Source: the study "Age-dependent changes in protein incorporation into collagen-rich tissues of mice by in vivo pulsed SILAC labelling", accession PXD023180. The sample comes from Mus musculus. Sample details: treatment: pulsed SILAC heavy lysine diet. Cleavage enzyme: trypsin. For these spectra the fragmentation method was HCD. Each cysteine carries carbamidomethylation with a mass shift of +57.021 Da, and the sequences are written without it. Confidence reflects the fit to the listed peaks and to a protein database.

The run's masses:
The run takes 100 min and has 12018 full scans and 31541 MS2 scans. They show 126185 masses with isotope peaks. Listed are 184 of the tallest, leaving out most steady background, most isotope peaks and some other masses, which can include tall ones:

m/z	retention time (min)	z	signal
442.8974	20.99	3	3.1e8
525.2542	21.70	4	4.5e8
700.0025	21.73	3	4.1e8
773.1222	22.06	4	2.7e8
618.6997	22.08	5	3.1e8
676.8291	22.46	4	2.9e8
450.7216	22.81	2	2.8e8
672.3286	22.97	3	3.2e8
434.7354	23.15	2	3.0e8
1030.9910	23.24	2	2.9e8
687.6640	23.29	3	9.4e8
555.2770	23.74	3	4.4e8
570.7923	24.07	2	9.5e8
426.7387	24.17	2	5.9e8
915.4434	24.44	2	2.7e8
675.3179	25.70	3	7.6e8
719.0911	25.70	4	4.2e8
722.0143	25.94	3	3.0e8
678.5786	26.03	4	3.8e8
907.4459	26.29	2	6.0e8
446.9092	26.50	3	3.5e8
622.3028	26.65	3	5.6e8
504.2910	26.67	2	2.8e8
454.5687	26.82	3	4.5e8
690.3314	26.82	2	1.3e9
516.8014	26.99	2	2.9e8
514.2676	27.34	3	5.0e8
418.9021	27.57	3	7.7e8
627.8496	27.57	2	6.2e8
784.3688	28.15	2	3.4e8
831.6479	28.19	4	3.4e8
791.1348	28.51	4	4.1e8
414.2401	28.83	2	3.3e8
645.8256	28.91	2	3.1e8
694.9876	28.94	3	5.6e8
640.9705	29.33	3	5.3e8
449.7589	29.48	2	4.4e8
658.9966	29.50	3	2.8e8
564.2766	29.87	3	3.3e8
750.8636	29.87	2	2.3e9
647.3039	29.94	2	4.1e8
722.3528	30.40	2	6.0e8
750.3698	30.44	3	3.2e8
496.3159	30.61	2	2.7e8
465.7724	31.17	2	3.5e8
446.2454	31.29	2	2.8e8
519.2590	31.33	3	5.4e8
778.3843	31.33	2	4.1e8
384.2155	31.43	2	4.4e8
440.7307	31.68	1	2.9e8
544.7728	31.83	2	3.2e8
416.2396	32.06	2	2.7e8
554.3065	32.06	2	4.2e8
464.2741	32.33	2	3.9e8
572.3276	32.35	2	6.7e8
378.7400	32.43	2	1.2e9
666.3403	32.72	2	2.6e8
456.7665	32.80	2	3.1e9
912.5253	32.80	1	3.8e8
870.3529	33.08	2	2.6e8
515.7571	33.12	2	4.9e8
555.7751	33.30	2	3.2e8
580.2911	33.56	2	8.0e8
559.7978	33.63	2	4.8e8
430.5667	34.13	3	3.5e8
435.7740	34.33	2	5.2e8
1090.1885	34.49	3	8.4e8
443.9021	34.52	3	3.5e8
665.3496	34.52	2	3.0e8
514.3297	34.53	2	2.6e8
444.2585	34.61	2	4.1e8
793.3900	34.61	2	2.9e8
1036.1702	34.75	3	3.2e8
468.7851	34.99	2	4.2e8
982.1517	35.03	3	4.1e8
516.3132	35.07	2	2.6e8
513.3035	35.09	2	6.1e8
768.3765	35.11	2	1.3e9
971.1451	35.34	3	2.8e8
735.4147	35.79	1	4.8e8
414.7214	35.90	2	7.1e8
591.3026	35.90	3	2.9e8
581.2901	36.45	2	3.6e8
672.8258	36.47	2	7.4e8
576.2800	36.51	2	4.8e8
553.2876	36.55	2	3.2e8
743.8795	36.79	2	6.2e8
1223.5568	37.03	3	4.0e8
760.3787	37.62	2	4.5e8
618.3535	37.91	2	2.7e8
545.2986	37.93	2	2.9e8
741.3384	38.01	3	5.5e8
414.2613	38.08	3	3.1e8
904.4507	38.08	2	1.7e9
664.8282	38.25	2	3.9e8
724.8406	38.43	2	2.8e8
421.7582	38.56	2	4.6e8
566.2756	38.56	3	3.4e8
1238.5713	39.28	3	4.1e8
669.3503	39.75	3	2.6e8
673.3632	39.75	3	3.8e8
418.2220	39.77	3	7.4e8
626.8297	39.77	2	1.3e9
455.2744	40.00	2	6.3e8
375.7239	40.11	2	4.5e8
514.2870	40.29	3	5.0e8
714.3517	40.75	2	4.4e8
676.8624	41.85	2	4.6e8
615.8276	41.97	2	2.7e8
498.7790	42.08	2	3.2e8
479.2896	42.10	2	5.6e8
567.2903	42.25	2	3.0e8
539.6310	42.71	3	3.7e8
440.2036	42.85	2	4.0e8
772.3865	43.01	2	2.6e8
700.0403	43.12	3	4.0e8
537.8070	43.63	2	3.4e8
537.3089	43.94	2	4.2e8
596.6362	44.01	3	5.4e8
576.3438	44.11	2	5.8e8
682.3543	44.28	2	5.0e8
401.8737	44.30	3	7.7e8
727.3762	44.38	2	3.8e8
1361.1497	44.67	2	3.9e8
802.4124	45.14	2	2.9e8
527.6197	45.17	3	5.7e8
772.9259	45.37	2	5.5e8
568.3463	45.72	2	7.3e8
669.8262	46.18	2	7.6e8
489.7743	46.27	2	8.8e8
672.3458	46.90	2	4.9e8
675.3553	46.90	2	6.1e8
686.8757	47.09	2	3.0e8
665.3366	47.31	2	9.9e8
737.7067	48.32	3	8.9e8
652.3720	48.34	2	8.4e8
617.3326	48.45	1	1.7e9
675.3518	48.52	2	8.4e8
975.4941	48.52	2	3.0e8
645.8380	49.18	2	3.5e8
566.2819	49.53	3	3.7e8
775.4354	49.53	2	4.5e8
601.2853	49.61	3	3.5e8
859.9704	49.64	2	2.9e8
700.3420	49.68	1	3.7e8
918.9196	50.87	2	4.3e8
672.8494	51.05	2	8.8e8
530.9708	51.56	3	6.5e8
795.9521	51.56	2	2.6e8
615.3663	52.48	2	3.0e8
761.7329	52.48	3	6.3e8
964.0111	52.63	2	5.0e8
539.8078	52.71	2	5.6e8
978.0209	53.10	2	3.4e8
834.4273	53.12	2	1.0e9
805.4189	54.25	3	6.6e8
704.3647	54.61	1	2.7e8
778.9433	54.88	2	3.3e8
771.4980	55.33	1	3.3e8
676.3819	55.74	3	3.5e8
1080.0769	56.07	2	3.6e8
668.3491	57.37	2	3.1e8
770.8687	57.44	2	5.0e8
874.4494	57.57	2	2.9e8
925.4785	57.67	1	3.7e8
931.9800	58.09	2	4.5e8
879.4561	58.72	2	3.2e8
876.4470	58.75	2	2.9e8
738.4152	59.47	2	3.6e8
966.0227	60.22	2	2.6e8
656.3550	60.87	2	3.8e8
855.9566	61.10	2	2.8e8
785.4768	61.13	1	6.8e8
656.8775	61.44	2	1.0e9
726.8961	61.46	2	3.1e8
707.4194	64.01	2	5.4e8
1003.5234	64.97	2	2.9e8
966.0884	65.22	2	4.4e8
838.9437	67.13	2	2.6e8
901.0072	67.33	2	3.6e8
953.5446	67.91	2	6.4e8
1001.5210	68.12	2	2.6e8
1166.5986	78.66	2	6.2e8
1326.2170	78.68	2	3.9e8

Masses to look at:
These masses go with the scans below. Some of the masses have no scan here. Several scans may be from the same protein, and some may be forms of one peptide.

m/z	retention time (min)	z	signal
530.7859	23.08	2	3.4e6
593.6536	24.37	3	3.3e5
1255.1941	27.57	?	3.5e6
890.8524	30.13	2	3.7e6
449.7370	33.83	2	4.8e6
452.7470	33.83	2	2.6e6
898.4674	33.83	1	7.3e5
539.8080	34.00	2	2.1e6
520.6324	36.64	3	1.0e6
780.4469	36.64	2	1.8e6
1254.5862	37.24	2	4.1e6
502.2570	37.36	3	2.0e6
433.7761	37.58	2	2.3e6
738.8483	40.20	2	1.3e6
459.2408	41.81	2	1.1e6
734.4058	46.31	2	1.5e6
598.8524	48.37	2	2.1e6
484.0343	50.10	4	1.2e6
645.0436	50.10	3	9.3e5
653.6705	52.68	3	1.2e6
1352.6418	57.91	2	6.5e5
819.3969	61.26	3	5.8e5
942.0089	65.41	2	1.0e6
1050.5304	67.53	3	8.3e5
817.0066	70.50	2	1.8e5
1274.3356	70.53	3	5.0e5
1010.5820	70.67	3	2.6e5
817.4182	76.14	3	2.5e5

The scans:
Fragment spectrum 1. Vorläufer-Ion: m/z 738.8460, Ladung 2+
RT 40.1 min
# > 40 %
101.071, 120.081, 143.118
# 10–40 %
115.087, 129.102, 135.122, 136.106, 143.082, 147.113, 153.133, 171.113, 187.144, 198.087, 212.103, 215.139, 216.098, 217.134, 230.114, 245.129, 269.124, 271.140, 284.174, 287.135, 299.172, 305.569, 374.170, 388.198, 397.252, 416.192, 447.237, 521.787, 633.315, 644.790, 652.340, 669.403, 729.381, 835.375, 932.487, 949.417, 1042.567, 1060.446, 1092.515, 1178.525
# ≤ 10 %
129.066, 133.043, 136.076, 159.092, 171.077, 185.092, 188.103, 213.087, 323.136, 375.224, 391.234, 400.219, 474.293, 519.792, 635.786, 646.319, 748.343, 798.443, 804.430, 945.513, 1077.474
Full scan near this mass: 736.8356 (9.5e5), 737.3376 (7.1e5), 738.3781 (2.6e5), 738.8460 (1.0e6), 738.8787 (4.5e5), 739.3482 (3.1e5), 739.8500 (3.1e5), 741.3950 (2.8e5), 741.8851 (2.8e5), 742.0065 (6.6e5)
Assignment: GLQTQNSDWYMK[+6.0201]
Match confidence: firm, 99%
Protein: Ras GTPase-activating-like protein IQGAP1 (Iqgap1, Q9JKF1)
Fragment annotation: y1 = 153.133, y2 = 284.174, y3 = 447.237, y4 = 633.315, y5 = 748.343, y6 = 835.375, y7 = 949.417, y8 = 1077.474, y9 = 1178.525, b2 = 171.113, b3 = 299.172, b4 = 400.219, y1-H2O = 135.122, y1-NH3 = 136.106, y8-NH3 = 1060.446, y10-H2O++ = 644.790, a2 = 143.118, imm. Q = 101.071, imm. Y = 136.076, imm. W = 159.092

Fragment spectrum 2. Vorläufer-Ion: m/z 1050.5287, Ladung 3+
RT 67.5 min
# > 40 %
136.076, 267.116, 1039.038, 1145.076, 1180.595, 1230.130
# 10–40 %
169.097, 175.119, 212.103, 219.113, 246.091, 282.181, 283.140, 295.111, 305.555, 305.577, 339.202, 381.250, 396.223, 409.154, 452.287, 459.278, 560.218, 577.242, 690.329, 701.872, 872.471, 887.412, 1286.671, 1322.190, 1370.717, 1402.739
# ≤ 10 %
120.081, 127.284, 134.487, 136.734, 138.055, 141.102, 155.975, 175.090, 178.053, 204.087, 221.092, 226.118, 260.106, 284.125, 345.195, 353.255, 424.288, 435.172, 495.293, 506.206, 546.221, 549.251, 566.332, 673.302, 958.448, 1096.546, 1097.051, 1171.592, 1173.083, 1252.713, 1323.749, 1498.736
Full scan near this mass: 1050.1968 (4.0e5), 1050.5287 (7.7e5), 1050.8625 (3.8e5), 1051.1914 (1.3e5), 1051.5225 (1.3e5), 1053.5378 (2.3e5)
Assignment: YMNPAIVAPDAFDIIDLSAGGQLTTDQRR isolated at M+1
Match confidence: good, 85%
Protein: Ras GTPase-activating-like protein IQGAP1 (Iqgap1, Q9JKF1)
Fragment annotation: y1 = 175.119, y3 = 459.278, y13 = 1402.739, y13++ = 701.872, y16++ = 872.471, y19++ = 1039.038, y20++ = 1096.546, y21++ = 1145.076, y22++ = 1180.595, y23++ = 1230.130, y24++ = 1286.671, y25++ = 1322.190, y26++ = 1370.717, b2 = 295.111, b3 = 409.154, b4 = 506.206, b5 = 577.242, b6 = 690.329, y22-H2O++ = 1171.592, b5-NH3 = 560.218, b6-NH3 = 673.302, a2 = 267.116, a5 = 549.251, internal PA-CO = 141.102, internal PA = 169.097, internal NP = 212.103, internal AF = 219.113, internal MN = 246.091, internal PAI = 282.181, internal NPA = 283.140, internal APD = 284.125, internal PAIV = 381.250, internal NPAI = 396.223, internal PAIVA = 452.287, internal PDAFD = 546.221, imm. F = 120.081, imm. Y = 136.076, y20++ isotope = 1097.051

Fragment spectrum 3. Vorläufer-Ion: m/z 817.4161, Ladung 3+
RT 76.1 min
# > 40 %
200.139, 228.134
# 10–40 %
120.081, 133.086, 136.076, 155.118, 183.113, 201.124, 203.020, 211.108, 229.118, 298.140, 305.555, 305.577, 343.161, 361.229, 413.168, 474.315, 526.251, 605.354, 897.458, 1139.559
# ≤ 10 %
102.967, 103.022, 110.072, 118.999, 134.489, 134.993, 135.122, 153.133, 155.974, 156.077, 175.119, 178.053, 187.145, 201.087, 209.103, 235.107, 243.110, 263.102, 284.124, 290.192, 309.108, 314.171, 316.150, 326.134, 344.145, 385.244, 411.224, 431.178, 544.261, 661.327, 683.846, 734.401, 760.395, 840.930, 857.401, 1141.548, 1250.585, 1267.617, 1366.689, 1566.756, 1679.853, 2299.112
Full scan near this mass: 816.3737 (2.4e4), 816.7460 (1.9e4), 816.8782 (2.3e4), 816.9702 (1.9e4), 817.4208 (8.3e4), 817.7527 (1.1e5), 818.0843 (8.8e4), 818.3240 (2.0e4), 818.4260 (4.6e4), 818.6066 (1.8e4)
Assignment: NLDLDSIIAEVQNQYEMIAHK[+6.0201]
Match confidence: firm, 99%
Protein: Keratin, type II cytoskeletal 2 epidermal (Krt2, Q3TTY5) (or a close relative)
Fragment annotation: y1 = 153.133, y2 = 290.192, y3 = 361.229, y4 = 474.315, y5 = 605.354, y6 = 734.401, y7 = 897.458, y9 = 1139.559, y10 = 1267.617, y11 = 1366.689, y11++ = 683.846, y13 = 1566.756, y14 = 1679.853, b2 = 228.134, b3 = 343.161, y1-H2O = 135.122, y10-NH3 = 1250.585, b2-NH3 = 211.108, b3-NH3 = 326.134, a2 = 200.139, internal SI-H2O = 183.113, internal AE = 201.087, internal SI = 201.124, internal AH = 209.103, internal LD = 229.118, internal QN = 243.110, internal LDS-H2O = 298.140, internal IAE = 314.171, internal LDS = 316.150, internal DLD = 344.145, internal SIIA = 385.244, internal DLDS = 431.178, imm. H = 110.072, imm. Y = 136.076

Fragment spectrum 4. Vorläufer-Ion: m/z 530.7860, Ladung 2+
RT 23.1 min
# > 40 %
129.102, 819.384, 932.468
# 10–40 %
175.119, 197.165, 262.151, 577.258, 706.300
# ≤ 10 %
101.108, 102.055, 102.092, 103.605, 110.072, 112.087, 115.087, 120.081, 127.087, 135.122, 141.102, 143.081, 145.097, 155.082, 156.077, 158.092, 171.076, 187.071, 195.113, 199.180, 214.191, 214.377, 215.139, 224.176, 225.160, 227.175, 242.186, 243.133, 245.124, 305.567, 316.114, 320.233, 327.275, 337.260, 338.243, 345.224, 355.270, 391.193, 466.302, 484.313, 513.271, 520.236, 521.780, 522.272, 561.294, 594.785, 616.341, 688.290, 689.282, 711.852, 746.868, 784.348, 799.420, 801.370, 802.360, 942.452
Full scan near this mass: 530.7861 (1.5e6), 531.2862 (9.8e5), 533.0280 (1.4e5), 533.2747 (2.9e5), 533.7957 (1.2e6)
Assignment: KLLEGEESR
Match confidence: firm, 99%
Protein: Vimentin (Vim, P20152) (or a close relative)
Fragment annotation: y1 = 175.119, y2 = 262.151, y3 = 391.193, y4 = 520.236, y5 = 577.258, y6 = 706.300, y7 = 819.384, y8 = 932.468, b2 = 242.186, b3 = 355.270, b4 = 484.313, b7 = 799.420, y1-NH3 = 158.092, y2-NH3 = 245.124, y6-H2O = 688.290, y7-H2O = 801.370, y7-NH3 = 802.360, b2-H2O = 224.176, b2-NH3 = 225.160, b3-H2O = 337.260, b3-NH3 = 338.243, b4-H2O = 466.302, a1 = 101.108, a2 = 214.191, a3 = 327.275, precursor-H2O++ = 521.780, precursor-NH3++ = 522.272, internal EG = 187.071, internal LL-CO = 199.180, internal LE-CO = 215.139, internal LL = 227.175, internal LE = 243.133, internal EGE = 316.114, imm. E = 102.055, imm. R-NH3 = 112.087, y6-H2O isotope = 689.282

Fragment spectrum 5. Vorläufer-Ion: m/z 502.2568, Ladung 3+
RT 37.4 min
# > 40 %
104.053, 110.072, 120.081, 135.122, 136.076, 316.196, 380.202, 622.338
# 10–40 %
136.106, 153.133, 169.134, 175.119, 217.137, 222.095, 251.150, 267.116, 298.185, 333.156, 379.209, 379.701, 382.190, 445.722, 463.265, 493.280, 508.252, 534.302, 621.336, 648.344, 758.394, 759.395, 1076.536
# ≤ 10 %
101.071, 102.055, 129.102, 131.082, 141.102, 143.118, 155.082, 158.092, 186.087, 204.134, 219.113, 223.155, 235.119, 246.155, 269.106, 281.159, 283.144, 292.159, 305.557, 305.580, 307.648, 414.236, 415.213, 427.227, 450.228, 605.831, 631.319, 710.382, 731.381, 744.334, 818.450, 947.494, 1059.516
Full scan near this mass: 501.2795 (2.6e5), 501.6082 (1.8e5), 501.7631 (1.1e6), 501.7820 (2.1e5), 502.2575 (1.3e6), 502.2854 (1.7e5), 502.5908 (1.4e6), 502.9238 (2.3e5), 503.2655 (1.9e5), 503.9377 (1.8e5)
Assignment: MYK[+6.0201]EEGLNAFYK[+6.0201]
Match confidence: firm, 99%
Protein: Solute carrier family 25 member 3 (Slc25a3, Q8VEM8)
Fragment annotation: y1 = 153.133, y2 = 316.196, y3 = 463.265, y4 = 534.302, y5 = 648.344, y7 = 818.450, y8 = 947.494, y9 = 1076.536, y10++ = 605.831, b6 = 744.334, y1-H2O = 135.122, y1-NH3 = 136.106, y2-H2O = 298.185, y5-NH3 = 631.319, y9-NH3 = 1059.516, a2 = 267.116, internal NAF = 333.156, internal YK[+6.0201]E = 427.227, internal K[+6.0201]EEG = 450.228, imm. E = 102.055, imm. M = 104.053, imm. F = 120.081, imm. Y = 136.076

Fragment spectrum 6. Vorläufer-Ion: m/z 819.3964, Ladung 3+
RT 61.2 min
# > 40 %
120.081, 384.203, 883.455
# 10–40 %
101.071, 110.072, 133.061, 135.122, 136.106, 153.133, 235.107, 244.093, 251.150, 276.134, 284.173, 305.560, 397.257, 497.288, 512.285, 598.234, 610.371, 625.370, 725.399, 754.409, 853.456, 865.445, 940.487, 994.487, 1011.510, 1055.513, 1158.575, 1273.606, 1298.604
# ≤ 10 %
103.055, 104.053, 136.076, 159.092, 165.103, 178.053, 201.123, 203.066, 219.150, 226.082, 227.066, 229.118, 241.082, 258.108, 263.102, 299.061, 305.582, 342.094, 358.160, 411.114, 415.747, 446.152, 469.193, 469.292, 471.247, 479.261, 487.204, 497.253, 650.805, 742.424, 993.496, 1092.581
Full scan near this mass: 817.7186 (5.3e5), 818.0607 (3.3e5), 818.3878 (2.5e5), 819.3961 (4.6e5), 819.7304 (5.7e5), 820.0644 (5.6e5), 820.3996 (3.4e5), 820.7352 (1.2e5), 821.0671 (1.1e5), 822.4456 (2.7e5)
Assignment: FVHLLDQSDQDFQEELDLMK[+6.0201]
Match confidence: firm, 99%
Protein: Ras GTPase-activating-like protein IQGAP1 (Iqgap1, Q9JKF1)
Fragment annotation: y1 = 153.133, y2 = 284.173, y3 = 397.257, y4 = 512.285, y5 = 625.370, y6 = 754.409, y7 = 883.455, y8 = 1011.510, y9 = 1158.575, y10 = 1273.606, b3 = 384.203, b4 = 497.288, b5 = 610.371, b6 = 725.399, b7 = 853.456, b8 = 940.487, b9 = 1055.513, b11 = 1298.604, y1-H2O = 135.122, y1-NH3 = 136.106, y7-H2O = 865.445, y8-H2O = 993.496, y8-NH3 = 994.487, y8-H2O++ = 497.253, a2 = 219.150, a4 = 469.292, internal LD-CO = 201.123, internal SD = 203.066, internal LD = 229.118, internal DF-CO = 235.107, internal DQ = 244.093, internal HL = 251.150, internal QE = 258.108, internal DF = 263.102, internal FQ = 276.134, internal ELD = 358.160, internal DQSD = 446.152, internal ELDL = 471.247, internal HLLD = 479.261, internal EELD = 487.204, imm. Q = 101.071, imm. M = 104.053, imm. H = 110.072, imm. F = 120.081

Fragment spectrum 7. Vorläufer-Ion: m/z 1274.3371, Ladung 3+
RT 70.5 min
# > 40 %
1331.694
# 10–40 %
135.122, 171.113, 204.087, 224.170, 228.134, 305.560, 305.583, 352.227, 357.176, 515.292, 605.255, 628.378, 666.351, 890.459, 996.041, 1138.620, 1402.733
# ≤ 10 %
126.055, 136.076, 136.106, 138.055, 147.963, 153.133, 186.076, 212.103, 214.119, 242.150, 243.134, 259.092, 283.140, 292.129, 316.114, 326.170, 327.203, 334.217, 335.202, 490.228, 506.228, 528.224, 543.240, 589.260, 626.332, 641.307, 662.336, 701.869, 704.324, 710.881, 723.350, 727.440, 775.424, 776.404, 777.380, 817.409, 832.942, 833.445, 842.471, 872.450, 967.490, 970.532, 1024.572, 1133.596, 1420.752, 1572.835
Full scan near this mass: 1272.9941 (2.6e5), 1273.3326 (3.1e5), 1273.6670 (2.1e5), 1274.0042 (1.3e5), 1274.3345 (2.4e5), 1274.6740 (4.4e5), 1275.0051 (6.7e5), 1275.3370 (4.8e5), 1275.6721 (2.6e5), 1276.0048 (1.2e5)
Assignment: VAADTFTALK[+6.0201]NPNAMLVNLEEGLAPTYQDVLYQAK[+6.0201]
Match confidence: firm, 99%
Protein: Ras GTPase-activating-like protein IQGAP1 (Iqgap1, Q9JKF1)
Fragment annotation: y1 = 153.133, y2 = 224.170, y3 = 352.227, y4 = 515.292, y5 = 628.378, y6 = 727.440, y7 = 842.471, y8 = 970.532, y9 = 1133.596, y11 = 1331.694, y11++ = 666.351, y12 = 1402.733, y12++ = 701.869, y14 = 1572.835, b2 = 171.113, b3 = 242.150, b4 = 357.176, b8 = 777.380, b9 = 890.459, b10 = 1024.572, b11 = 1138.620, b14 = 1420.752, b14++ = 710.881, b15++ = 776.404, b16++ = 832.942, b19++ = 996.041, y1-H2O = 135.122, y1-NH3 = 136.106, y3-H2O = 334.217, y3-NH3 = 335.202, b9-H2O = 872.450, internal NP = 212.103, internal VN = 214.119, internal NL = 228.134, internal LE = 243.134, internal EE = 259.092, internal PNA = 283.140, internal YQ = 292.129, internal EEG = 316.114, internal LVN = 327.203, internal PTYQ = 490.228, internal YQDV = 506.228, internal PTYQD = 605.255, internal PNAMLV = 626.332, internal PTYQDV = 704.324, imm. Y = 136.076, b16++ isotope = 833.445

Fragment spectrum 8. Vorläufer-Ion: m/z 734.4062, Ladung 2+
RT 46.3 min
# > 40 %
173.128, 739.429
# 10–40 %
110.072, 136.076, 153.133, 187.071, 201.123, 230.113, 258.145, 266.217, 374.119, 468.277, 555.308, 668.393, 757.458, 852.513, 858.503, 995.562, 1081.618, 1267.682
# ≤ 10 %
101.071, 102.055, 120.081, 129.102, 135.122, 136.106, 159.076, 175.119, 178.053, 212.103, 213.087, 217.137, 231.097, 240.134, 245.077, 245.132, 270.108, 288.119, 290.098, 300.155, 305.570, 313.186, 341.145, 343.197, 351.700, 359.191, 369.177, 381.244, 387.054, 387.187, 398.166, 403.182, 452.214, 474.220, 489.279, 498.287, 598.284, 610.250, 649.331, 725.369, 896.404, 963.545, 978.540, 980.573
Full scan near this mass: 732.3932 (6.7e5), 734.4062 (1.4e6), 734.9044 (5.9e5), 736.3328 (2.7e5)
Assignment: SLGETQLALSSDLK[+6.0201]
Match confidence: firm, 99%
Protein: Cytoskeleton-associated protein 4 (Ckap4, Q8BMK4)
Fragment annotation: y1 = 153.133, y2 = 266.217, y3 = 381.244, y4 = 468.277, y5 = 555.308, y6 = 668.393, y7 = 739.429, y8 = 852.513, y9 = 980.573, y10 = 1081.618, y12 = 1267.682, b2 = 201.123, b3 = 258.145, b4 = 387.187, y1-H2O = 135.122, y1-NH3 = 136.106, y9-NH3 = 963.545, b3-H2O = 240.134, b4-H2O = 369.177, b6-H2O = 598.284, a2 = 173.128, a4 = 359.191, internal GE-CO = 159.076, internal GE = 187.071, internal TQ-H2O = 212.103, internal ET-H2O = 213.087, internal TQ = 230.113, internal ET = 231.097, internal GET-H2O = 270.108, internal GET = 288.119, internal SSD = 290.098, internal LGE = 300.155, internal QLA = 313.186, internal TQL = 343.197, internal LSSD = 403.182, imm. Q = 101.071, imm. E = 102.055

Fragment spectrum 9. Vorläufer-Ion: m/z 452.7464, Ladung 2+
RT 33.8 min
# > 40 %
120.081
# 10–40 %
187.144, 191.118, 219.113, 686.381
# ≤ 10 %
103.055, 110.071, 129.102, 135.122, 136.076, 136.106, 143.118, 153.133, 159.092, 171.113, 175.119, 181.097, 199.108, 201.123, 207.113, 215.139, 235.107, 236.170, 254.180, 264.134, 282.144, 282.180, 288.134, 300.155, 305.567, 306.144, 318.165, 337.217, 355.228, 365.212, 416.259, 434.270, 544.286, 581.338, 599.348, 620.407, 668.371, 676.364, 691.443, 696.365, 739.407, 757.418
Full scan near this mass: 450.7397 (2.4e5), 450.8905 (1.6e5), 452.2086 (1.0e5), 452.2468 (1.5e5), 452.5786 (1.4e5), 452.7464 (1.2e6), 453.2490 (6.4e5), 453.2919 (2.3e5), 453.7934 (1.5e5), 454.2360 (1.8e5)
Assignment: FASLFDAK[+6.0201]
Match confidence: firm, 99%
Protein: Nuclear receptor subfamily 1 group D member 2 (Nr1d2, Q60674)
Fragment annotation: y1 = 153.133, y5 = 599.348, y6 = 686.381, y7 = 757.418, b2 = 219.113, b3 = 306.144, y1-H2O = 135.122, y1-NH3 = 136.106, y5-H2O = 581.338, y6-H2O = 668.371, y7-H2O = 739.407, b3-H2O = 288.134, a2 = 191.118, internal SL = 201.123, imm. F = 120.081

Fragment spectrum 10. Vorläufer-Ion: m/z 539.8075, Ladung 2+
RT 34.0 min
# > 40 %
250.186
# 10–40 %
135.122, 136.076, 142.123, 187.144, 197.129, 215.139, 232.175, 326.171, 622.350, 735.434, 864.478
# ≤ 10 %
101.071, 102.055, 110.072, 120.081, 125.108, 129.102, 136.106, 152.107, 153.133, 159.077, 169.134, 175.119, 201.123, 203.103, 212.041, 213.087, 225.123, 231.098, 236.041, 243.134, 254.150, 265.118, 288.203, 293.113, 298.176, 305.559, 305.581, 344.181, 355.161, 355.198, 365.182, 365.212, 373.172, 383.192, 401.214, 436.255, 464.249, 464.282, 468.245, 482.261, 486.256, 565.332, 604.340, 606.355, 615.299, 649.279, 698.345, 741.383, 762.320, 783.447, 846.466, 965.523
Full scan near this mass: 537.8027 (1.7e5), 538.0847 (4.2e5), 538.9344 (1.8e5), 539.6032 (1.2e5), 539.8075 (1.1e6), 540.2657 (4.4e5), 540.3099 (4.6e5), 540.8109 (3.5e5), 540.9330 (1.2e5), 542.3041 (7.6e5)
Assignment: LTELGTVDPK[+6.0201]
Match confidence: firm, 99%
Protein: Ras GTPase-activating-like protein IQGAP1 (Iqgap1, Q9JKF1)
Fragment annotation: y1 = 153.133, y2 = 250.186, y3 = 365.212, y4 = 464.282, y5 = 565.332, y6 = 622.350, y7 = 735.434, y8 = 864.478, y9 = 965.523, b2 = 215.139, b3 = 344.181, y1-H2O = 135.122, y1-NH3 = 136.106, y2-H2O = 232.175, y6-H2O = 604.340, y8-H2O = 846.466, b2-H2O = 197.129, b3-H2O = 326.171, a2 = 187.144, internal GT = 159.077, internal TV = 201.123, internal TE-CO = 203.103, internal DP = 213.087, internal EL-H2O = 225.123, internal TE = 231.098, internal EL = 243.134, internal GTVD = 373.172, imm. E = 102.055

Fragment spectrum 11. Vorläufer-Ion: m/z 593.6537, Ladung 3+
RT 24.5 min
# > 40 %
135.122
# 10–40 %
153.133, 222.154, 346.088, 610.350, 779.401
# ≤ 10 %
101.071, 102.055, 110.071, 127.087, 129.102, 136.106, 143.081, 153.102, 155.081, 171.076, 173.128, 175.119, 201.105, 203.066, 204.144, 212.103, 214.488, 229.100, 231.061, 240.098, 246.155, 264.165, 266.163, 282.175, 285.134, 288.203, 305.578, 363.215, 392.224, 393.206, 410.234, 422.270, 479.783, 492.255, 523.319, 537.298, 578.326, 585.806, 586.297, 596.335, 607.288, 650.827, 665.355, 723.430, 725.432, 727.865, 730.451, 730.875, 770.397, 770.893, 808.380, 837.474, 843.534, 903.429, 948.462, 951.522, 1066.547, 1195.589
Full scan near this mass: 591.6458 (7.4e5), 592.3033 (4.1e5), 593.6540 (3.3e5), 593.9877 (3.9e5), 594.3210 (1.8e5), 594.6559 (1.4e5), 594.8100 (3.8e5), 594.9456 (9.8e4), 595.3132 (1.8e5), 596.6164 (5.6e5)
Assignment: SK[+6.0201]PMK[+6.0201]EDNNLSLQEK[+6.0201]
Match confidence: firm, 99%
Protein: Ras GTPase-activating-like protein IQGAP1 (Iqgap1, Q9JKF1)
Fragment annotation: y1 = 153.133, y2 = 282.175, y3 = 410.234, y4 = 523.319, y5 = 610.350, y6 = 723.430, y7 = 837.474, y8 = 951.522, y9 = 1066.547, y10 = 1195.589, y11++ = 665.355, y12++ = 730.875, y13++ = 779.401, b2 = 222.154, y1-H2O = 135.122, y1-NH3 = 136.106, y2-H2O = 264.165, y3-H2O = 392.224, y3-NH3 = 393.206, y13-H2O++ = 770.397, y13-NH3++ = 770.893, b2-H2O = 204.144, internal K[+6.0201]PM = 363.215, internal PMK[+6.0201]E = 492.255, internal PMK[+6.0201]ED = 607.288, imm. Q = 101.071, imm. E = 102.055

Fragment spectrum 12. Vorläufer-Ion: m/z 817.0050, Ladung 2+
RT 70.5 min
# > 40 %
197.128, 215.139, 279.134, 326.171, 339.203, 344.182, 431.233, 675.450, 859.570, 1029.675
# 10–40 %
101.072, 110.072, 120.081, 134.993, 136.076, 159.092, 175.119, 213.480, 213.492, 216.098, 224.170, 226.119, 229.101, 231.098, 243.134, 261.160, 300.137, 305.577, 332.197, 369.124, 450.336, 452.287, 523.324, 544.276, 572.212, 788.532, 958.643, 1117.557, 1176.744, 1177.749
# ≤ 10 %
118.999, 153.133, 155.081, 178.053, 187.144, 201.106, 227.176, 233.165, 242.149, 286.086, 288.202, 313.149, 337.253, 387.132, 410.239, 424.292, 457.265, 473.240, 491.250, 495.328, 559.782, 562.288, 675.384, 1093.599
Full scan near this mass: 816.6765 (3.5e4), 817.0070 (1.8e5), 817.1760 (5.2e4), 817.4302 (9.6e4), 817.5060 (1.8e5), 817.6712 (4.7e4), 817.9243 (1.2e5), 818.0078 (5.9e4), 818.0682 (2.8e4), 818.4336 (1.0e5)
Assignment: ITELFAVALPQLLAK[+6.0201]
Match confidence: firm, 99%
Protein: Cohesin subunit SA-2 (Stag2, O35638)
Fragment annotation: y1 = 153.133, y2 = 224.170, y3 = 337.253, y4 = 450.336, y6 = 675.450, y7 = 788.532, y8 = 859.570, y9 = 958.643, y10 = 1029.675, y11 = 1176.744, b2 = 215.139, b3 = 344.182, b4 = 457.265, b2-H2O = 197.128, b3-H2O = 326.171, a2 = 187.144, internal PQ = 226.119, internal LL = 227.176, internal TE = 231.098, internal LF-CO = 233.165, internal QL = 242.149, internal EL = 243.134, internal LF = 261.160, internal LFA = 332.197, internal LPQ = 339.203, internal ALPQ = 410.239, internal LPQL = 452.287, internal TELF = 491.250, internal PQLLA = 523.324, imm. Q = 101.072, imm. F = 120.081, y11 isotope = 1177.749

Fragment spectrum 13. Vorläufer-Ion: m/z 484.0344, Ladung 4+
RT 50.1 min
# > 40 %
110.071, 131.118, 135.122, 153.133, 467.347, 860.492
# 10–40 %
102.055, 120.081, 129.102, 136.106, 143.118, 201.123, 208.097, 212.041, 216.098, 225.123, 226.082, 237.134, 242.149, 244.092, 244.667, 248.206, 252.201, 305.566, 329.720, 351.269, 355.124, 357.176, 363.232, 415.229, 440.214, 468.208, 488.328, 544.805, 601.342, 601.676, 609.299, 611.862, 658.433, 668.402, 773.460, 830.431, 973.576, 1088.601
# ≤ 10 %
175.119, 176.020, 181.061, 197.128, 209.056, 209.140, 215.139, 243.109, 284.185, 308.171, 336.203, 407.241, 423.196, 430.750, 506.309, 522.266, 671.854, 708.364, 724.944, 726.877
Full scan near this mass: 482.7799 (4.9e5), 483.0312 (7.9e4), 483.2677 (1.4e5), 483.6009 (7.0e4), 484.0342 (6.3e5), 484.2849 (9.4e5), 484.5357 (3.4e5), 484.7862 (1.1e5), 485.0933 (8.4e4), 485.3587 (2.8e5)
Assignment: LQNEILK[+6.0201]DLSDGIHVVK[+6.0201]
Match confidence: firm, 99%
Protein: Cytoskeleton-associated protein 4 (Ckap4, Q8BMK4)
Fragment annotation: y1 = 153.133, y2 = 252.201, y3 = 351.269, y4 = 488.328, y4++ = 244.667, y6 = 658.433, y6++ = 329.720, y7 = 773.460, y8 = 860.492, y8++ = 430.750, y9 = 973.576, y10 = 1088.601, y10++ = 544.805, y11++ = 611.862, y12++ = 668.402, y13++ = 724.944, b2 = 242.149, y1-H2O = 135.122, y1-NH3 = 136.106, b2-NH3 = 225.123, b4-NH3 = 468.208, internal LS = 201.123, internal HV-CO = 209.140, internal NE-CO = 216.098, internal NE-H2O = 226.082, internal HV = 237.134, internal QN = 243.109, internal NE = 244.092, internal LK[+6.0201] = 248.206, internal GIH = 308.171, internal HVV = 336.203, internal NEI = 357.176, internal LK[+6.0201]D = 363.232, internal GIHV = 407.241, internal DGIH = 423.196, imm. E = 102.055, imm. H = 110.071

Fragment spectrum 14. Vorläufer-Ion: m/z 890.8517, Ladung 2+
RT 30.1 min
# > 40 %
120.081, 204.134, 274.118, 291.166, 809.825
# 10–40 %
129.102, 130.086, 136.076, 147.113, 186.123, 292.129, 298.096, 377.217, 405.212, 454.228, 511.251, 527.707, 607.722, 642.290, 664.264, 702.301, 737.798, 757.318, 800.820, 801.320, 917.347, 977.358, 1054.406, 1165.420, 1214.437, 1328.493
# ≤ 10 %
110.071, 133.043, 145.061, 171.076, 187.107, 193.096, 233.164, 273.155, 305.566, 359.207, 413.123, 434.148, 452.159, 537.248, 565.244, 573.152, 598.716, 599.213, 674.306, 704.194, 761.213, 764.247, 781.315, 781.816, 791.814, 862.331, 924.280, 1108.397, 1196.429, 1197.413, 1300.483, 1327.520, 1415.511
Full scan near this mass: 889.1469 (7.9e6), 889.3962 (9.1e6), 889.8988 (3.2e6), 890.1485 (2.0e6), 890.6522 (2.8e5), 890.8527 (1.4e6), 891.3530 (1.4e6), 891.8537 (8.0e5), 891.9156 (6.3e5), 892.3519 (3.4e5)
Assignment: no peptide assigned

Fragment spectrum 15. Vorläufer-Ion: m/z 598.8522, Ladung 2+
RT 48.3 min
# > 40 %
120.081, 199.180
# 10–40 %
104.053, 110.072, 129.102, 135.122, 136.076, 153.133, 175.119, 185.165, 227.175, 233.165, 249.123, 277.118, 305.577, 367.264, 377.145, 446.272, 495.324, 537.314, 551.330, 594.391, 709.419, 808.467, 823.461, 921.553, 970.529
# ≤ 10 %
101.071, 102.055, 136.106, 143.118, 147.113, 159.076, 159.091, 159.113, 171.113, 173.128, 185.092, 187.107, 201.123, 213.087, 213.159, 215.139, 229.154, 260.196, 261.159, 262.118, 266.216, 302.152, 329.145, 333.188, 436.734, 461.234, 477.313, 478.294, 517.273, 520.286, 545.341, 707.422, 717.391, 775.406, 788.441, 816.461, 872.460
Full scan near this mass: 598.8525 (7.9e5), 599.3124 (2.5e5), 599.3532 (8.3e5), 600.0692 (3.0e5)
Assignment: LLFNDVQTLK[+6.0201]
Match confidence: firm, 99%
Protein: Plectin (Plec, Q9QXS1)
Fragment annotation: y1 = 153.133, y2 = 266.216, y3 = 367.264, y4 = 495.324, y5 = 594.391, y6 = 709.419, y7 = 823.461, y8 = 970.529, b2 = 227.175, y1-H2O = 135.122, y1-NH3 = 136.106, y4-H2O = 477.313, y4-NH3 = 478.294, a2 = 199.180, internal TL = 215.139, internal LF-CO = 233.165, internal LF = 261.159, internal FN = 262.118, internal NDV = 329.145, internal FND = 377.145, imm. Q = 101.071, imm. F = 120.081

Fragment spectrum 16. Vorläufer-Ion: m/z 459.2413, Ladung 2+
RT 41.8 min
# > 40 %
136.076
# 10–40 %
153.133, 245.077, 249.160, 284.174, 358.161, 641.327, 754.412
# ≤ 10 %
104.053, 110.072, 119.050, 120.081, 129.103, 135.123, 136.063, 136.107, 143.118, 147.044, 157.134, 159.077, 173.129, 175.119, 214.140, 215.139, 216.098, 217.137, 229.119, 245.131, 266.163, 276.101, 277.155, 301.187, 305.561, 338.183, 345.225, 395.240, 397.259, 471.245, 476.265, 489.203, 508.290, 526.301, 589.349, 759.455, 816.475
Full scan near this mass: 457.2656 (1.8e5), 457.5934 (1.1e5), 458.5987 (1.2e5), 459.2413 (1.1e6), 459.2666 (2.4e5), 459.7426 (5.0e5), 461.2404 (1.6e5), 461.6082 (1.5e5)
Assignment: YLDELMK[+6.0201]
Match confidence: firm, 99%
Protein: Ras GTPase-activating-like protein IQGAP1 (Iqgap1, Q9JKF1)
Fragment annotation: y1 = 153.133, y2 = 284.174, y3 = 397.259, y4 = 526.301, y5 = 641.327, y6 = 754.412, b2 = 277.155, y1-H2O = 135.123, y1-NH3 = 136.107, y2-H2O = 266.163, y4-H2O = 508.290, a2 = 249.160, internal LM-CO = 217.137, internal LD = 229.119, internal DE = 245.077, internal LM = 245.131, internal LDE = 358.161, internal LDEL = 471.245, internal DELM = 489.203, imm. M = 104.053, imm. Y = 136.076

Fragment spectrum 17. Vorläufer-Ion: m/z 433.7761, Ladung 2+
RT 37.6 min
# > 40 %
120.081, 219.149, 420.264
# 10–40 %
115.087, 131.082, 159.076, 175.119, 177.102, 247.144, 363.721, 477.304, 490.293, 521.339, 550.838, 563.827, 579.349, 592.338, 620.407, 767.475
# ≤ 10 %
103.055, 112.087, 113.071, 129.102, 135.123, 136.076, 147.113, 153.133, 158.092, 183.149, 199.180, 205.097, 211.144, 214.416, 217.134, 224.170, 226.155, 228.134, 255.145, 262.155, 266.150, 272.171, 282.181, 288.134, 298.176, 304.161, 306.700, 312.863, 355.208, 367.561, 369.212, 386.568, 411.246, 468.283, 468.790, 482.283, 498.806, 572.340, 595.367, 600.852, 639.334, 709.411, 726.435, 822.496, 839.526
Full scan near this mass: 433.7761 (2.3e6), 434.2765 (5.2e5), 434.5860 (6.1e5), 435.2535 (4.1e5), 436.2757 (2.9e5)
Assignment: VFVSPLAK[+6.0201]
Match confidence: firm, 99%
Protein: Dihydrolipoyllysine-residue acetyltransferase component of pyruvate dehydrogenase complex, mitochondrial (Dlat, Q8BMF4)
Fragment annotation: y1 = 153.133, y2 = 224.170, y5 = 521.339, y6 = 620.407, y7 = 767.475, b2 = 247.144, y1-H2O = 135.123, a2 = 219.149, internal PLA = 282.181, internal SPL = 298.176, internal SPLA = 369.212, imm. F = 120.081

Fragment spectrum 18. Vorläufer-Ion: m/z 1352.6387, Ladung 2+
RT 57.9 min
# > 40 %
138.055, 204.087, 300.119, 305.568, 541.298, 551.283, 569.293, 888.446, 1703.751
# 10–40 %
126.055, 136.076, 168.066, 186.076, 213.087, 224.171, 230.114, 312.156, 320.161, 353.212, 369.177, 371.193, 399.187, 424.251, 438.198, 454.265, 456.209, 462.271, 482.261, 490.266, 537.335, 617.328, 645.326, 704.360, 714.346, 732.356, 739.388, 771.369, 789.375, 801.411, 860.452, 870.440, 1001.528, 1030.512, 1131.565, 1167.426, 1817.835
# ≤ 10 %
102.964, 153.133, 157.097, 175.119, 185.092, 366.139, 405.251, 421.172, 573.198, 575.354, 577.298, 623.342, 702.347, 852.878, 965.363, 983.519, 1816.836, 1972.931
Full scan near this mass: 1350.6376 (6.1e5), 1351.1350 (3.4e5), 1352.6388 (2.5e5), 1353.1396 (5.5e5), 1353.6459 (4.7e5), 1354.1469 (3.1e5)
Assignment: SPDVGLYGVIPECGETYQSDLAEAK[+6.0201]
Match confidence: firm, 99%
Protein: Ras GTPase-activating-like protein IQGAP1 (Iqgap1, Q9JKF1)
Fragment annotation: y1 = 153.133, y2 = 224.171, y3 = 353.212, y4 = 424.251, y5 = 537.335, y7 = 739.388, y9 = 1030.512, y10 = 1131.565, y15 = 1703.751, y16 = 1816.836, y18 = 1972.931, b2 = 185.092, b3 = 300.119, b4 = 399.187, b5 = 456.209, b6 = 569.293, b7 = 732.356, b8 = 789.375, b9 = 888.446, b10 = 1001.528, b5-H2O = 438.198, b6-H2O = 551.283, b7-H2O = 714.346, b8-H2O = 771.369, b9-H2O = 870.440, b10-H2O = 983.519, a2 = 157.097, a4 = 371.193, a6 = 541.298, a7 = 704.360, a9 = 860.452, internal PD = 213.087, internal PDV = 312.156, internal YGV = 320.161, internal PDVG = 369.177, internal PDVGL = 482.261, internal PECGE = 573.198, internal PDVGLY = 645.326, imm. Y = 136.076, y16 isotope = 1817.835

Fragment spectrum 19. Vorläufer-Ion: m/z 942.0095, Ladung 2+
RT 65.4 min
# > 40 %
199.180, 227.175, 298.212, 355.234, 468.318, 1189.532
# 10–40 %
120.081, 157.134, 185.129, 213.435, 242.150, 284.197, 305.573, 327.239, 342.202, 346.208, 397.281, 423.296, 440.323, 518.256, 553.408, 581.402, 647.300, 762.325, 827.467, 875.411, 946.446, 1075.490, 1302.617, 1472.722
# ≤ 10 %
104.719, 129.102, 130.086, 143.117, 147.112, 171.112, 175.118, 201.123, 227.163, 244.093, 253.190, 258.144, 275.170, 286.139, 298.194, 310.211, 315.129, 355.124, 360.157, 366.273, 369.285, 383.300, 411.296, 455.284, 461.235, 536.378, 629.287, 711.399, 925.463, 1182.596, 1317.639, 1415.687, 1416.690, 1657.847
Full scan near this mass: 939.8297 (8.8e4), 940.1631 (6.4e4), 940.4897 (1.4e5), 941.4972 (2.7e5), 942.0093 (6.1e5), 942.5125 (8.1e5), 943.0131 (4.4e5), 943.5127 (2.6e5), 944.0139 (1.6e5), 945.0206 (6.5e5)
Assignment: ILAIGLINEALDEGDAQK
Match confidence: firm, 99%
Protein: Ras GTPase-activating-like protein IQGAP1 (Iqgap1, Q9JKF1)
Fragment annotation: y1 = 147.112, y2 = 275.170, y3 = 346.208, y4 = 461.235, y5 = 518.256, y6 = 647.300, y7 = 762.325, y8 = 875.411, y9 = 946.446, y10 = 1075.490, y11 = 1189.532, y12 = 1302.617, y14 = 1472.722, b2 = 227.175, b3 = 298.212, b4 = 411.296, b5 = 468.318, b6 = 581.402, y1-H2O = 129.102, y1-NH3 = 130.086, y2-NH3 = 258.144, y6-H2O = 629.287, a2 = 199.180, a4 = 383.300, a5 = 440.323, a6 = 553.408, internal IG-CO = 143.117, internal LA-CO = 157.134, internal IG = 171.112, internal LA = 185.129, internal AIG = 242.150, internal NE = 244.093, internal IGL = 284.197, internal NEA = 315.129, internal LAIG = 355.234, internal IGLI = 397.281

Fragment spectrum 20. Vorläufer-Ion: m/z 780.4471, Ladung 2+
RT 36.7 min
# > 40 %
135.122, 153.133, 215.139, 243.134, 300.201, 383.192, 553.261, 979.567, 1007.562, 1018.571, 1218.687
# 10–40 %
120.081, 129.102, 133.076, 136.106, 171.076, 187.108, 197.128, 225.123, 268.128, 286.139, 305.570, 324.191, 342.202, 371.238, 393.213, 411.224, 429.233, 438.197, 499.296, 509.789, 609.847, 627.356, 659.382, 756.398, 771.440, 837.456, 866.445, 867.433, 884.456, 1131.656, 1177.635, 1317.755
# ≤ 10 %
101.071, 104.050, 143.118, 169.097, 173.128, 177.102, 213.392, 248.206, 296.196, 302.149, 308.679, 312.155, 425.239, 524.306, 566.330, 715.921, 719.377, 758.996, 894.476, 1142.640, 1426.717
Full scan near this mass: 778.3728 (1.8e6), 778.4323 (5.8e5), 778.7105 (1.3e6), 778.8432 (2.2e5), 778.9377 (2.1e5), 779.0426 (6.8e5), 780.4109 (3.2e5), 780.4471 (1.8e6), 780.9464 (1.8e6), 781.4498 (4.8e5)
Assignment: ELVSLK[+6.0201]QEQQAFK[+6.0201]
Match confidence: firm, 99%
Protein: Cytoskeleton-associated protein 4 (Ckap4, Q8BMK4)
Fragment annotation: y1 = 153.133, y2 = 300.201, y3 = 371.238, y4 = 499.296, y5 = 627.356, y6 = 756.398, y7 = 884.456, y8 = 1018.571, y8++ = 509.789, y9 = 1131.656, y9++ = 566.330, y10 = 1218.687, y10++ = 609.847, y11 = 1317.755, y11++ = 659.382, y12++ = 715.921, b2 = 243.134, b3 = 342.202, b4 = 429.233, y1-H2O = 135.122, y1-NH3 = 136.106, y7-H2O = 866.445, y7-NH3 = 867.433, b2-H2O = 225.123, b3-H2O = 324.191, b4-H2O = 411.224, b5-H2O = 524.306, a2 = 215.139, precursor-H2O++ = 771.440, internal VS-H2O = 169.097, internal VS = 187.108, internal LK[+6.0201] = 248.206, imm. Q = 101.071, imm. F = 120.081

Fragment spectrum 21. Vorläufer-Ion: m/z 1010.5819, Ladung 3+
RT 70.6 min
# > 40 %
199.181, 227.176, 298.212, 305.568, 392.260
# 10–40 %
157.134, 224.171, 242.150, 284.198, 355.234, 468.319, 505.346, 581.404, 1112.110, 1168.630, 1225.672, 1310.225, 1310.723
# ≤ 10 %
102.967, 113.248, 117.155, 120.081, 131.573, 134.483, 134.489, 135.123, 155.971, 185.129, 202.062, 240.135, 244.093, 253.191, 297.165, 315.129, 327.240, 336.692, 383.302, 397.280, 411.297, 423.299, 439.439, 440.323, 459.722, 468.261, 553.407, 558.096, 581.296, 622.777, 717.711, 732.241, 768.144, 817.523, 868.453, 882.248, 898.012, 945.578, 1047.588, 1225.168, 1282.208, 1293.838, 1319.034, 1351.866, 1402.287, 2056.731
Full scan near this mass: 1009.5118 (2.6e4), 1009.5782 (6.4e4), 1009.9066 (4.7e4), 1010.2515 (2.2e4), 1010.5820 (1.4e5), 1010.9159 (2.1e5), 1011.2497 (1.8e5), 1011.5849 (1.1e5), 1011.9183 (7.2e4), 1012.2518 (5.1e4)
Compared with scan 19, the neutral mass is about 1146.72 Da heavier. Shared peaks include scan 19's b2, b3, b4, b5 and b6. Shifted by that mass: that scan's y1 to 1293.838 (y12 here).
Assignment: ILAIGLINEALDEGDAQK[+6.0201]TLQALQIPAAK[+6.0201]
Match confidence: good, 90%
Protein: Ras GTPase-activating-like protein IQGAP1 (Iqgap1, Q9JKF1)
Fragment annotation: y2 = 224.171, y4 = 392.260, y5 = 505.346, y8 = 817.523, y9 = 945.578, y12 = 1293.838, y22++ = 1168.630, y23++ = 1225.168, y25++ = 1310.225, y27++ = 1402.287, b2 = 227.176, b3 = 298.212, b4 = 411.297, b5 = 468.319, b6 = 581.404, y1-H2O = 135.123, a2 = 199.181, a4 = 383.302, a5 = 440.323, a6 = 553.407, internal LA-CO = 157.134, internal LA = 185.129, internal PAA = 240.135, internal LQ = 242.150, internal NE = 244.093, internal IGL = 284.198, internal NEA = 315.129, internal LQI = 355.234, internal IGLI = 397.280, y23++ isotope = 1225.672, y25++ isotope = 1310.723

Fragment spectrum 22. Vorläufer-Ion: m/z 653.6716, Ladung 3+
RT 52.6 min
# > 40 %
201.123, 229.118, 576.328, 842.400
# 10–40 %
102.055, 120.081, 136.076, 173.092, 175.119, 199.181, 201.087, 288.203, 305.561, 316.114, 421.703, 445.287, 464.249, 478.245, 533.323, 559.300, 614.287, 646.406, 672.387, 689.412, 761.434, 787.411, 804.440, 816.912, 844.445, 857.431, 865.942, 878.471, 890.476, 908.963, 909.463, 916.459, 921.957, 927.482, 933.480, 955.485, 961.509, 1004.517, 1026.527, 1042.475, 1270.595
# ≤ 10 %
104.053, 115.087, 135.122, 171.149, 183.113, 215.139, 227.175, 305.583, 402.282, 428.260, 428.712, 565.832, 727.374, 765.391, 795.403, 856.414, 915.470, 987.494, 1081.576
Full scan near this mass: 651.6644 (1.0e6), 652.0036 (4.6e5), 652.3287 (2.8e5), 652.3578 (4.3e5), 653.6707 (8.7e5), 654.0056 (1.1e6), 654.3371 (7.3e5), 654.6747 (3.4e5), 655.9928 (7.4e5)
Assignment: VEVERDNLAEDIMR[+0.9840]LR
Match confidence: good, 90%
Protein: Vimentin (Vim, P20152)
Fragment annotation: y1 = 175.119, y2 = 288.203, y3 = 445.287, y4 = 576.328, y5 = 689.412, y6 = 804.440, y7 = 933.480, y8 = 1004.517, y9++ = 559.300, y14++ = 865.942, b2 = 229.118, b7 = 842.400, b7++ = 421.703, b8 = 955.485, b8++ = 478.245, b9 = 1026.527, b11 = 1270.595, y3-NH3 = 428.260, y5-NH3 = 672.387, y6-NH3 = 787.411, y7-H2O = 915.470, y7-NH3 = 916.459, y8-NH3 = 987.494, y14-NH3++ = 857.431, y15-NH3++ = 921.957, a2 = 201.123, a8 = 927.482, internal AE-CO = 173.092, internal AE = 201.087, internal AED = 316.114, imm. E = 102.055, imm. M = 104.053

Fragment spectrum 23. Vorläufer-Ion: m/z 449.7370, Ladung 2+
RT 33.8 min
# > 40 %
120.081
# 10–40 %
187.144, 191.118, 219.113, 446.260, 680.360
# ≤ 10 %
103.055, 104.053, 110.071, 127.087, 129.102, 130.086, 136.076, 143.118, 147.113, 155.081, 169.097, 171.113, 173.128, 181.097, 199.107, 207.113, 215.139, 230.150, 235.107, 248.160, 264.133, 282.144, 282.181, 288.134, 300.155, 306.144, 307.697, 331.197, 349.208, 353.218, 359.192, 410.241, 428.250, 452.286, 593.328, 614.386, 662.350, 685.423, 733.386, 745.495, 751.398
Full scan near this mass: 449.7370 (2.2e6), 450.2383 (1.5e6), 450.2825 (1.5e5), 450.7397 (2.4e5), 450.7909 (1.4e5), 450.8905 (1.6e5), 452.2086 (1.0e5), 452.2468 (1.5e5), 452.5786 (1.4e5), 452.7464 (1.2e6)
Relative to scan 9, the neutral mass is about 6.02 Da lighter. The peaks in common include scan 9's b2 and b3. Moved by the same mass: that scan's y1 to 147.113, y5 to 593.328, y6 to 680.360, y7 to 751.398.
Assignment: FASLFDAK
Match confidence: firm, 98%
Protein: Nuclear receptor subfamily 1 group D member 2 (Nr1d2, Q60674)
Fragment annotation: y1 = 147.113, y5 = 593.328, y6 = 680.360, y7 = 751.398, b2 = 219.113, b3 = 306.144, y1-H2O = 129.102, y1-NH3 = 130.086, y6-H2O = 662.350, y7-H2O = 733.386, b3-H2O = 288.134, a2 = 191.118, imm. F = 120.081

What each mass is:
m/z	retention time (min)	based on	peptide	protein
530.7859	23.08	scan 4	KLLEGEESR	Vim (or a close relative)
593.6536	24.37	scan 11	SK[+6.0201]PMK[+6.0201]EDNNLSLQEK[+6.0201]	Iqgap1
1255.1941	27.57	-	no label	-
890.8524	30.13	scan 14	no label	-
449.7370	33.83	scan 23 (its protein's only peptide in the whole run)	FASLFDAK	Nr1d2 (rests on one peptide)
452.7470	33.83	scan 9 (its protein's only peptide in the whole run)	FASLFDAK[+6.0201]	Nr1d2 (rests on one peptide)
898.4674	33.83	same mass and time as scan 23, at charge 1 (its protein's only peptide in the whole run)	FASLFDAK	Nr1d2 (rests on one peptide)
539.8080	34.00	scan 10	LTELGTVDPK[+6.0201]	Iqgap1
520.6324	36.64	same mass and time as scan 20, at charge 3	ELVSLK[+6.0201]QEQQAFK[+6.0201]	Ckap4
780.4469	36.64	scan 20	ELVSLK[+6.0201]QEQQAFK[+6.0201]	Ckap4
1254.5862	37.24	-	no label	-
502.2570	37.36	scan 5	MYK[+6.0201]EEGLNAFYK[+6.0201]	Slc25a3
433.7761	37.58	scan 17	VFVSPLAK[+6.0201]	Dlat
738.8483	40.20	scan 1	GLQTQNSDWYMK[+6.0201]	Iqgap1
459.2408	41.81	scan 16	YLDELMK[+6.0201]	Iqgap1
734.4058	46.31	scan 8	SLGETQLALSSDLK[+6.0201]	Ckap4
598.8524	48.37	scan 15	LLFNDVQTLK[+6.0201]	Plec
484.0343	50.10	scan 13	LQNEILK[+6.0201]DLSDGIHVVK[+6.0201]	Ckap4
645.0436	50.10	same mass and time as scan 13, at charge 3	LQNEILK[+6.0201]DLSDGIHVVK[+6.0201]	Ckap4
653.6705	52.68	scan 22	VEVERDNLAEDIMR[+0.9840]LR	Vim
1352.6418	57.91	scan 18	SPDVGLYGVIPECGETYQSDLAEAK[+6.0201]	Iqgap1
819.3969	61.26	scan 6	FVHLLDQSDQDFQEELDLMK[+6.0201]	Iqgap1
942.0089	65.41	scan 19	ILAIGLINEALDEGDAQK	Iqgap1
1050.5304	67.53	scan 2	YMNPAIVAPDAFDIIDLSAGGQLTTDQRR isolated at M+1	Iqgap1
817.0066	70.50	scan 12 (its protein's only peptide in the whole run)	ITELFAVALPQLLAK[+6.0201]	Stag2 (rests on one peptide)
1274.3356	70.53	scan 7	VAADTFTALK[+6.0201]NPNAMLVNLEEGLAPTYQDVLYQAK[+6.0201]	Iqgap1
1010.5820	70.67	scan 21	ILAIGLINEALDEGDAQK[+6.0201]TLQALQIPAAK[+6.0201]	Iqgap1
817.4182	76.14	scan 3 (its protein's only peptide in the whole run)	NLDLDSIIAEVQNQYEMIAHK[+6.0201]	Krt2 (or a close relative) (rests on one peptide)

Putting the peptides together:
- Scans 1, 2, 6, 7, 10, 11, 16, 18, 19 and 21: 10 peptides of Ras GTPase-activating-like protein IQGAP1 (Iqgap1, Q9JKF1). These scans cover residues 232-266, 337-348, 497-503, 539-567, 648-672, 872-891, 1195-1223, 1441-1455 and 1466-1475 of its 1657 residues.
- Scans 4 and 22: 2 peptides of Vimentin (Vim, P20152). These scans cover residues 171-186 and 402-410 of its 466 residues. 1 of the peptides could also come from a close relative.
- Scans 8, 13 and 20: 3 peptides of Cytoskeleton-associated protein 4 (Ckap4, Q8BMK4). These scans cover residues 186-202, 307-319 and 450-463 of its 575 residues.